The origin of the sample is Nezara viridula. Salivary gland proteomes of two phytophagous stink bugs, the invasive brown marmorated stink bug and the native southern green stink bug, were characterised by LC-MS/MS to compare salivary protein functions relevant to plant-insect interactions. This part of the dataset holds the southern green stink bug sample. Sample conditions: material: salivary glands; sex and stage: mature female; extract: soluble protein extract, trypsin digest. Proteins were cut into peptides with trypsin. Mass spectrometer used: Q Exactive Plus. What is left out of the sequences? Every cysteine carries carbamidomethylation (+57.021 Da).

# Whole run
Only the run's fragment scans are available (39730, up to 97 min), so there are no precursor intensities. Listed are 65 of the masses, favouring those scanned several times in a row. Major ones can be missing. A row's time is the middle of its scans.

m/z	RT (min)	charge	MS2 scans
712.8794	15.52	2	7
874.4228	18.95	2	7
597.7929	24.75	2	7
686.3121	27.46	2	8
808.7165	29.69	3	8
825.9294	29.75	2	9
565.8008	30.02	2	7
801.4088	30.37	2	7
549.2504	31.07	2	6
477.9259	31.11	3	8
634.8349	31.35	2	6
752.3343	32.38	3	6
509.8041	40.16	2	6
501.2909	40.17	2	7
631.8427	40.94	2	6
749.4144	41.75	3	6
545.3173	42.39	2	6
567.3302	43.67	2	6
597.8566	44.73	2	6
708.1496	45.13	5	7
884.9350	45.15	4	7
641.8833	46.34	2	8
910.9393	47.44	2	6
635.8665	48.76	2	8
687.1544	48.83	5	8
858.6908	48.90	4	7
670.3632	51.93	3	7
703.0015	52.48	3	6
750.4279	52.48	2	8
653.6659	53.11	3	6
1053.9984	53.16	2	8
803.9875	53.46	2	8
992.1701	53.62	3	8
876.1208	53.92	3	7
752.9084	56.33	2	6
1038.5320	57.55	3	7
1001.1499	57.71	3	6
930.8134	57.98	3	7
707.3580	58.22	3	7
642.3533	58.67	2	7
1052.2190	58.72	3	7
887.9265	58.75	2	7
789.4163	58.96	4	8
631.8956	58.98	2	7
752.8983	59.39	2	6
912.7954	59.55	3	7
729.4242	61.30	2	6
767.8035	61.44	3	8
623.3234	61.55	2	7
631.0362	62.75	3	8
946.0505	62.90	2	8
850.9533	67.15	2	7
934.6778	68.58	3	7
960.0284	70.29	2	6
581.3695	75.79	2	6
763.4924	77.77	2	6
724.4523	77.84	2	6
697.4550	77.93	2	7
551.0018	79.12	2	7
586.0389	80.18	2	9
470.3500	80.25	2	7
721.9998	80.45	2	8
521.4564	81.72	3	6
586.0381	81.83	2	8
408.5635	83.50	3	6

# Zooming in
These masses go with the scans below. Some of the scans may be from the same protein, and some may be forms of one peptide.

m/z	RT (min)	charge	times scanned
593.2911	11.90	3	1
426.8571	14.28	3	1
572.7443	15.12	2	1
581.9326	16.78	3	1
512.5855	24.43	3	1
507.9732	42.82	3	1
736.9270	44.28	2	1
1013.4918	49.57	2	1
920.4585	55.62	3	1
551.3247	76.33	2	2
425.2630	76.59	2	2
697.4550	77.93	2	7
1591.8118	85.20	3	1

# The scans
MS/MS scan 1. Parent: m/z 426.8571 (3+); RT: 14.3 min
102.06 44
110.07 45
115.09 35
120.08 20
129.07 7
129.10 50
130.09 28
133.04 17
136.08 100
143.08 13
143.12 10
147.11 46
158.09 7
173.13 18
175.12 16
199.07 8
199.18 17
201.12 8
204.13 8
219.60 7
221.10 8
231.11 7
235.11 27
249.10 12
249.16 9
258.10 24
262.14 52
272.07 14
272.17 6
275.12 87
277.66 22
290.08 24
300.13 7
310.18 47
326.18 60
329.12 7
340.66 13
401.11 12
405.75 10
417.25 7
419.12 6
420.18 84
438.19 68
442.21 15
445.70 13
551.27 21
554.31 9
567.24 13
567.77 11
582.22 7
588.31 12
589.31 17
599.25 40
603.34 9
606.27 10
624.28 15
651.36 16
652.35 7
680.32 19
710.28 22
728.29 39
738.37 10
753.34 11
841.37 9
Fragment annotation: 147.11 y1 +K | 310.18 y2 +Y | 599.25 y4 +CE | 300.13 y4(2+) | 728.29 y5 +E | 841.37 y6 +L | 275.12 b2 +HH | 438.19 b3 +Y | 219.60 b3(2+) | 551.27 b4 +L | 680.32 b5 +E | 340.66 b5(2+) | 129.10 y1-H2O | 130.09 y1-NH3 | 582.22 y4-NH3 | 710.28 y5-H2O | 420.18 b3-H2O | 272.07 internal EC-H2O | 290.08 internal EC | 401.11 internal ECE-H2O | 419.12 internal ECE | 102.06 immonium E | 110.07 immonium H | 133.04 immonium C(cam) | 136.08 immonium Y
Top candidate: HHYLECEYK - 0.99
From: NADH dehydrogenase [ubiquinone] 1 beta subcomplex subunit 7 (NEZAVI_LOCUS5920, A0A9P0H5B6)

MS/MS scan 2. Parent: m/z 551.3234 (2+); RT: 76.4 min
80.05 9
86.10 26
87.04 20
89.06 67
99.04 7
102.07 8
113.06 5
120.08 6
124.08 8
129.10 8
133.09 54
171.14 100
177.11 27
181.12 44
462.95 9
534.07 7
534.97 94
Fragment annotation: no assignments
Top candidate: unknown

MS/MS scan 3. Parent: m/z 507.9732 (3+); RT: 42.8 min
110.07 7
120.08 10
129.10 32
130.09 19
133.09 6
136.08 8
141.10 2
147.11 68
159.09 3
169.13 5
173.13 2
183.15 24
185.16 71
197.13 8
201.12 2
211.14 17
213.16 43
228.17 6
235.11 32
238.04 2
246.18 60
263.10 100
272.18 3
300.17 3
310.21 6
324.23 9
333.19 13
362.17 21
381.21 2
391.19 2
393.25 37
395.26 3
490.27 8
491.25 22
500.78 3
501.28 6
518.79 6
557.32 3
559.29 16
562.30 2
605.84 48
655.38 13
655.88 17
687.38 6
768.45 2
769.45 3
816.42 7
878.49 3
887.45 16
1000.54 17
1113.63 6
Fragment annotation: 147.11 y1 +K | 333.19 y2 +W | 559.29 y4 +PE | 687.38 y5 +K | 816.42 y6 +E | 887.45 y7 +A | 1000.54 y8 +L | 500.78 y8(2+) | 1113.63 y9 +L | 557.32 y9(2+) | 605.84 y10(2+) +P | 655.38 y11(2+) +V | 213.16 b2 +VI | 129.10 y1-H2O | 130.09 y1-NH3 | 185.16 a2 | 169.13 internal VP-CO | 183.15 internal PL-CO | 197.13 internal VP | 211.14 internal PL | 310.21 internal IVP | 324.23 internal PLL | 395.26 internal PLLA | 159.09 immonium W | 655.88 y11(2+) isotope
Top candidate: VIVPLLAEKPEWK - 0.99
From: Splicing factor 3A subunit 1 (NEZAVI_LOCUS14549, A0A9P0MWV8)

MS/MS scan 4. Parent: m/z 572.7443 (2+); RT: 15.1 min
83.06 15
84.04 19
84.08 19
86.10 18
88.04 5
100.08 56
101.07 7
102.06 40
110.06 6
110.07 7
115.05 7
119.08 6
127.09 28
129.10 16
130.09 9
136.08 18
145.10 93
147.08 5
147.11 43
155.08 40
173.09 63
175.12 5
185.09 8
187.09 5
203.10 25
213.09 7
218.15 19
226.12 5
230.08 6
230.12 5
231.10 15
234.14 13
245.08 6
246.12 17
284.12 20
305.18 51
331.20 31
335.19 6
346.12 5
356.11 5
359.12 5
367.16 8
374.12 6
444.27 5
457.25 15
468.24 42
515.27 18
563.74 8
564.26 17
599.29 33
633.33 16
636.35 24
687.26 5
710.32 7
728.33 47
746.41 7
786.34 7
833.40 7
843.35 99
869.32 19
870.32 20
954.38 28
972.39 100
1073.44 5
Fragment annotation: 147.11 y1 +K | 218.15 y2 +A | 305.18 y3 +S | 468.24 y4 +Y | 599.29 y5 +M | 728.33 y6 +E | 843.35 y7 +D | 972.39 y8 +E | 1073.44 y9 +T | 173.09 b2 +AT | 129.10 y1-H2O | 130.09 y1-NH3 | 710.32 y6-H2O | 155.08 b2-H2O | 284.12 b3-H2O | 145.10 a2 | 563.74 precursor-H2O(2+) | 203.10 internal TE-CO | 213.09 internal TE-H2O | 231.10 internal TE | 245.08 internal ED | 346.12 internal TED | 356.11 internal EDE-H2O | 374.12 internal EDE | 84.04 immonium E-H2O | 84.08 immonium K-NH3 | 88.04 immonium D | 102.06 immonium E | 136.08 immonium Y
Top candidate: ATEDEMYSAK - 0.99
From: NADH dehydrogenase [ubiquinone] 1 beta subcomplex subunit 7 (NEZAVI_LOCUS5920, A0A9P0H5B6)

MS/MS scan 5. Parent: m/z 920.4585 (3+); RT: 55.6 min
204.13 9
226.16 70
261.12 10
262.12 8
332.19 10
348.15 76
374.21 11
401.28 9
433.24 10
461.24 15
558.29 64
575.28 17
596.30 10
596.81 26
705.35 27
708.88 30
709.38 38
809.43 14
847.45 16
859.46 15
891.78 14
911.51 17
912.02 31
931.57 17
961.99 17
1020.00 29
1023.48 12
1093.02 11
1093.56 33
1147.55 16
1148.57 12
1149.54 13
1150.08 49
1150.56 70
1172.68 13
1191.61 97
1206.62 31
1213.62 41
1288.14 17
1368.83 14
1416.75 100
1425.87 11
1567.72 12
Fragment annotation: 204.13 y2 +GK | 332.19 y4 +GA | 558.29 y6 +PE | 705.35 y7 +F | 1191.61 y11 | 596.30 y11(2+) | 1416.75 y13 +PK | 708.88 y13(2+) | 961.99 y17(2+) | 1206.62 y21(2+) | 1288.14 y22(2+) +Y | 348.15 b3 +SPY | 461.24 b4 +L | 575.28 b5 +N | 1150.08 b19(2+) | 1093.02 b18-NH3(2+) | 433.24 a4 | 226.16 internal PK | 261.12 internal PY | 262.12 internal NF | 374.21 internal PYL | 709.38 y13(2+) isotope
Top candidate: SPYLNFDTEYIPKPEFIFPEGAGK - 0.99
From: Mitochondrial import inner membrane translocase subunit Tim23 (NEZAVI_LOCUS15596, A0A9P0HS24)

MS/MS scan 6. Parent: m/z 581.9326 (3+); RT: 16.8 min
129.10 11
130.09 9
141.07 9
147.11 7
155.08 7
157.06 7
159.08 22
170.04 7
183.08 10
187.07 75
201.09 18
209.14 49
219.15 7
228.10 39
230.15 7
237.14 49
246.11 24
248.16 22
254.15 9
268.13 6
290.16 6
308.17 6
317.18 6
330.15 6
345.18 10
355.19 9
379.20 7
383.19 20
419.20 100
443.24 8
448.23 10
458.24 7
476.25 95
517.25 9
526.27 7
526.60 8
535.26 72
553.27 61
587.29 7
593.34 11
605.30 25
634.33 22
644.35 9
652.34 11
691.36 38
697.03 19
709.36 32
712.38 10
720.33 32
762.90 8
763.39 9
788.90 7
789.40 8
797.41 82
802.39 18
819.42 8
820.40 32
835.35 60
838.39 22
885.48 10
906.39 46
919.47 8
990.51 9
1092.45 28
Fragment annotation: 147.11 y1 +K | 248.16 y2 +T | 379.20 y3 +M | 476.25 y4 +P | 605.30 y5 +E | 720.33 y6 +D | 835.35 y7 +D | 906.39 y8 +A | 1092.45 y10 +GE | 237.14 b2 +HV | 308.17 b3 +A | 553.27 b6 +SAS | 652.34 b7 +V | 709.36 b8 +G | 355.19 b8(2+) | 838.39 b9 +E | 129.10 y1-H2O | 130.09 y1-NH3 | 230.15 y2-H2O | 458.24 y4-H2O | 587.29 y5-H2O | 290.16 b3-H2O | 448.23 b5-H2O | 535.26 b6-H2O | 268.13 b6-H2O(2+) | 634.33 b7-H2O | 691.36 b8-H2O | 820.40 b9-H2O | 209.14 a2 | 141.07 internal AS-H2O | 159.08 internal AS | 183.08 internal EA-H2O | 187.07 internal GE | 201.09 internal EA | 228.10 internal SAS-H2O | 246.11 internal SAS | 330.15 internal PMT | 345.18 internal SASV
Top candidate: HVASASVGEADDEPMTK - 0.99
From: Splicing factor 3A subunit 1 (NEZAVI_LOCUS14549, A0A9P0MWV8)

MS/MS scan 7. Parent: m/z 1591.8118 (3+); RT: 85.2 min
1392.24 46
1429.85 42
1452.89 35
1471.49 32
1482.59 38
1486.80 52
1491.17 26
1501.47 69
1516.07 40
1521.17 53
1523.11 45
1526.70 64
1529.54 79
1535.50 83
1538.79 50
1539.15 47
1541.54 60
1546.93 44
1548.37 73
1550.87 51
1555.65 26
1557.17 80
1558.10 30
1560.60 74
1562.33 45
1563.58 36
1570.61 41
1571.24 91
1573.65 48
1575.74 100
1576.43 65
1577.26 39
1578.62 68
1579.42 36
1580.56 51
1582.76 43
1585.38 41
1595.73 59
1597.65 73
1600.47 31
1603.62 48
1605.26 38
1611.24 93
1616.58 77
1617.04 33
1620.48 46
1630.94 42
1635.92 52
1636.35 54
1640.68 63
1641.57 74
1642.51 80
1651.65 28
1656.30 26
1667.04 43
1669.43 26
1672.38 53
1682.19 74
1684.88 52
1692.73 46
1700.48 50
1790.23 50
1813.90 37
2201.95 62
Fragment annotation: no assignments
Top candidate: none found

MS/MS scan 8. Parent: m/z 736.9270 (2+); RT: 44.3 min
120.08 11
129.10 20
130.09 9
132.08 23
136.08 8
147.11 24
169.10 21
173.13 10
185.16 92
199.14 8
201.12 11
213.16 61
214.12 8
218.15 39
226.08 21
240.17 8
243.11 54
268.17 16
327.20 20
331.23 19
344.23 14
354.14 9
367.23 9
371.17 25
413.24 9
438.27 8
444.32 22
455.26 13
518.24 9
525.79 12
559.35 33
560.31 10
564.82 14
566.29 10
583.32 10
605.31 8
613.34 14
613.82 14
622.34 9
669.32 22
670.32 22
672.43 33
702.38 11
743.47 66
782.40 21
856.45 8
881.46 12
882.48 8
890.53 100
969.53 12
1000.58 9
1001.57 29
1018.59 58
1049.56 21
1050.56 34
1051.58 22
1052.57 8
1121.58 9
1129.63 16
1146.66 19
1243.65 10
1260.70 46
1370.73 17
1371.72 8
Fragment annotation: 147.11 y1 +K | 218.15 y2 +A | 331.23 y3 +I | 444.32 y4 +L | 559.35 y5 +D | 672.43 y6 +I | 743.47 y7 +A | 890.53 y8 +F | 1018.59 y9 +Q | 1146.66 y10 +Q | 1260.70 y11 +N | 213.16 b2 +IV | 327.20 b3 +N | 455.26 b4 +Q | 583.32 b5 +Q | 129.10 y1-H2O | 130.09 y1-NH3 | 201.12 y2-NH3 | 1000.58 y9-H2O | 1001.57 y9-NH3 | 1129.63 y10-NH3 | 564.82 y10-H2O(2+) | 622.34 y11-NH3(2+) | 566.29 b5-NH3 | 185.16 a2 | 214.12 internal VN | 243.11 internal NQ | 371.17 internal NQQ | 413.24 internal AIDL | 518.24 internal NQQF | 120.08 immonium F
Top candidate: IVNQQFAIDLIAK - 0.99
From: Zinc finger CHCC-type domain-containing protein (NEZAVI_LOCUS14623, A0A9P0MVN4)

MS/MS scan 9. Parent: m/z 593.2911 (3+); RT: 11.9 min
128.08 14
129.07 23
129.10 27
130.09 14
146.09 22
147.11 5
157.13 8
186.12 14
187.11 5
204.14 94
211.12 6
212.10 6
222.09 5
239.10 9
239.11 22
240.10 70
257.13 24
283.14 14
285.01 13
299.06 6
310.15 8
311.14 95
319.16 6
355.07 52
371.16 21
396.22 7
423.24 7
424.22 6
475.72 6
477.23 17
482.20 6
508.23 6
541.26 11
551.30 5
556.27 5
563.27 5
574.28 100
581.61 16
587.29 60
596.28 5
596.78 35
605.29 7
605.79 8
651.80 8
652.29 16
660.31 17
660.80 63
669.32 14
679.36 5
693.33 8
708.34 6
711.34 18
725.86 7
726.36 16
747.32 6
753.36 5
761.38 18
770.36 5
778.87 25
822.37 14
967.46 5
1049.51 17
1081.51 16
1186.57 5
Fragment annotation: 147.11 y1 +K | 204.14 y2 +G | 319.16 y3 +D | 477.23 y5 +SA | 574.28 y6 +P | 711.34 y7 +H | 967.46 y9 +QQ | 1081.51 y10 +N | 541.26 y10(2+) | 605.29 y11(2+) +Q | 669.32 y12(2+) +Q | 725.86 y13(2+) +L | 761.38 y14(2+) +A | 257.13 b2 +QQ | 129.10 y1-H2O | 130.09 y1-NH3 | 186.12 y2-H2O | 187.11 y2-NH3 | 556.27 y6-H2O | 693.33 y7-H2O | 822.37 y8-NH3 | 475.72 y9-NH3(2+) | 596.28 y11-H2O(2+) | 596.78 y11-NH3(2+) | 660.31 y12-H2O(2+) | 660.80 y12-NH3(2+) | 240.10 b2-NH3 | 310.15 b3-H2O | 311.14 b3-NH3 | 423.24 b4-H2O | 424.22 b4-NH3 | 551.30 b5-H2O | 679.36 b6-H2O | 1049.51 b9-H2O | 1186.57 b10-H2O | 778.87 b14-H2O(2+) | 587.29 precursor-H2O(3+) | 371.16 internal PSAD | 508.23 internal NQQH | 605.79 y11(2+) isotope
Top candidate: QQALQQNQQHPSADGK - 0.99
From: Splicing factor 3A subunit 1 (NEZAVI_LOCUS14549, A0A9P0MWV8)

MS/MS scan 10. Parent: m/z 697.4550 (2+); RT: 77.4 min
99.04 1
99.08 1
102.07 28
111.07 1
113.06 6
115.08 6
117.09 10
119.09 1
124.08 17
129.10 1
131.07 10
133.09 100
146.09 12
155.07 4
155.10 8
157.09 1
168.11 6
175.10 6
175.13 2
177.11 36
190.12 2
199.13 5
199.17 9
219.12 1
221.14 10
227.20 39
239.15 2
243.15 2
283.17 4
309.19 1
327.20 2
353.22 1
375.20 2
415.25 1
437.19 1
Fragment annotation: no assignments
Top candidate: unidentified

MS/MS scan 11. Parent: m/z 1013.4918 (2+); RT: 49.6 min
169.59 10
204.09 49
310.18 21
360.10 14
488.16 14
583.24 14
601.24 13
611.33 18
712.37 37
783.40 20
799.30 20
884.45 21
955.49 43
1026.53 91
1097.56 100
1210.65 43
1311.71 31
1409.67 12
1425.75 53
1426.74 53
Fragment annotation: 310.18 y2 +YK | 611.33 y5 +GML | 712.37 y6 +T | 783.40 y7 +A | 884.45 y8 +T | 955.49 y9 +A | 1026.53 y10 +A | 1097.56 y11 +A | 1210.65 y12 +L | 1311.71 y13 +T | 1425.75 y14 +N | 488.16 b5 | 601.24 b6 +L | 583.24 b6-H2O | 799.30 b8-NH3 | 360.10 internal DDE | 1426.74 y14 isotope
Top candidate: GADDELNTLAAATATGMLYK - 0.99
From: Mitochondrial import inner membrane translocase subunit Tim23 (NEZAVI_LOCUS15596, A0A9P0HS24)

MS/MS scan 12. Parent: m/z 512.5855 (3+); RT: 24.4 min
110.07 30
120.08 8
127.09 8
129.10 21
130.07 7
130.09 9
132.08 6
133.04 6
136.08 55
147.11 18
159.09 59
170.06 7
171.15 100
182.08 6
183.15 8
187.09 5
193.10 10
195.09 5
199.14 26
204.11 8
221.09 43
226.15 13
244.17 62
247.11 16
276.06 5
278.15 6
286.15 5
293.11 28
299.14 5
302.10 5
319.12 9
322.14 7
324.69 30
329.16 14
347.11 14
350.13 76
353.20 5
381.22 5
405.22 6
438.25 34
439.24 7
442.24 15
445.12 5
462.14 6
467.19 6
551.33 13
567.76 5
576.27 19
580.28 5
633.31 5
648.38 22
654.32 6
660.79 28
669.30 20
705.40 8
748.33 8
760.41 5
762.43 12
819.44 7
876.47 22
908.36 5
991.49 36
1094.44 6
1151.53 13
Fragment annotation: 147.11 y1 +K | 244.17 y2 +P | 381.22 y3 +H | 438.25 y4 +G | 551.33 y5 +I | 648.38 y6 +P | 324.69 y6(2+) | 705.40 y7 +G | 353.20 y7(2+) | 762.43 y8 +G | 819.44 y9 +G | 876.47 y10 +G | 991.49 y11 +D | 1151.53 y12 +C | 576.27 y12(2+) | 669.30 y13(2+) +W | 199.14 b2 +VV | 129.10 y1-H2O | 130.09 y1-NH3 | 226.15 y2-H2O | 567.76 y12-NH3(2+) | 660.79 y13-NH3(2+) | 171.15 a2 | 195.09 internal GH | 276.06 internal CD | 286.15 internal VW | 319.12 internal WC-CO | 347.11 internal WC | 405.22 internal PIGH | 462.14 internal WCD | 110.07 immonium H | 133.04 immonium C(cam) | 159.09 immonium W
Top candidate: VVWCDGGGGPIGHPK - 0.99
From: Zinc finger CHCC-type domain-containing protein (NEZAVI_LOCUS14623, A0A9P0MVN4)

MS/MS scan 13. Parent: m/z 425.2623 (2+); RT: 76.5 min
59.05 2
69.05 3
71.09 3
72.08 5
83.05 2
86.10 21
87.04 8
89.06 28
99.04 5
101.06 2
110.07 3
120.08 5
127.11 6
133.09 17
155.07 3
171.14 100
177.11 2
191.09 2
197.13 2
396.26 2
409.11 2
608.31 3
Fragment annotation: no assignments
Top candidate: not identified

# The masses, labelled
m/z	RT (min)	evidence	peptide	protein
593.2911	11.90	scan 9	QQALQQNQQHPSADGK	Splicing factor 3A subunit 1 (A0A9P0MWV8)
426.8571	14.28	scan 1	HHYLECEYK	NADH dehydrogenase [ubiquinone] 1 beta subcomplex subunit 7 (A0A9P0H5B6)
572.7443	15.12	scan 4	ATEDEMYSAK	NADH dehydrogenase [ubiquinone] 1 beta subcomplex subunit 7 (A0A9P0H5B6)
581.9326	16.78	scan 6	HVASASVGEADDEPMTK	Splicing factor 3A subunit 1 (A0A9P0MWV8)
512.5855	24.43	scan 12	VVWCDGGGGPIGHPK	Zinc finger CHCC-type domain-containing protein (A0A9P0MVN4)
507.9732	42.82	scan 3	VIVPLLAEKPEWK	Splicing factor 3A subunit 1 (A0A9P0MWV8)
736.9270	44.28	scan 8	IVNQQFAIDLIAK	Zinc finger CHCC-type domain-containing protein (A0A9P0MVN4)
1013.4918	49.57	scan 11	GADDELNTLAAATATGMLYK	Mitochondrial import inner membrane translocase subunit Tim23 (A0A9P0HS24)
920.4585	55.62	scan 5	SPYLNFDTEYIPKPEFIFPEGAGK	Mitochondrial import inner membrane translocase subunit Tim23 (A0A9P0HS24)
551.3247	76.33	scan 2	unlabelled	-
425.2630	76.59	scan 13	unlabelled	-
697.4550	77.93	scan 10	probably a PEG-type polymer or detergent, one of a series with steps of C2H4O	-
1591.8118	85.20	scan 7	unlabelled	-

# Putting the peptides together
- Scans 1 and 4: 2 peptides of NADH dehydrogenase [ubiquinone] 1 beta subcomplex subunit 7 (NEZAVI_LOCUS5920, A0A9P0H5B6). These scans cover residues 43-52 and 87-95 of its 123 residues.
- Scans 3, 6 and 9: 3 peptides of Splicing factor 3A subunit 1 (NEZAVI_LOCUS14549, A0A9P0MWV8). These scans cover residues 377-392, 680-696 and 722-734 of its 806 residues.
- Scans 5 and 11: 2 peptides of Mitochondrial import inner membrane translocase subunit Tim23 (NEZAVI_LOCUS15596, A0A9P0HS24). These scans cover residues 35-58 and 141-160 of its 201 residues.
- Scans 8 and 12: 2 peptides of Zinc finger CHCC-type domain-containing protein (NEZAVI_LOCUS14623, A0A9P0MVN4). These scans cover residues 50-62 and 72-86 of its 113 residues.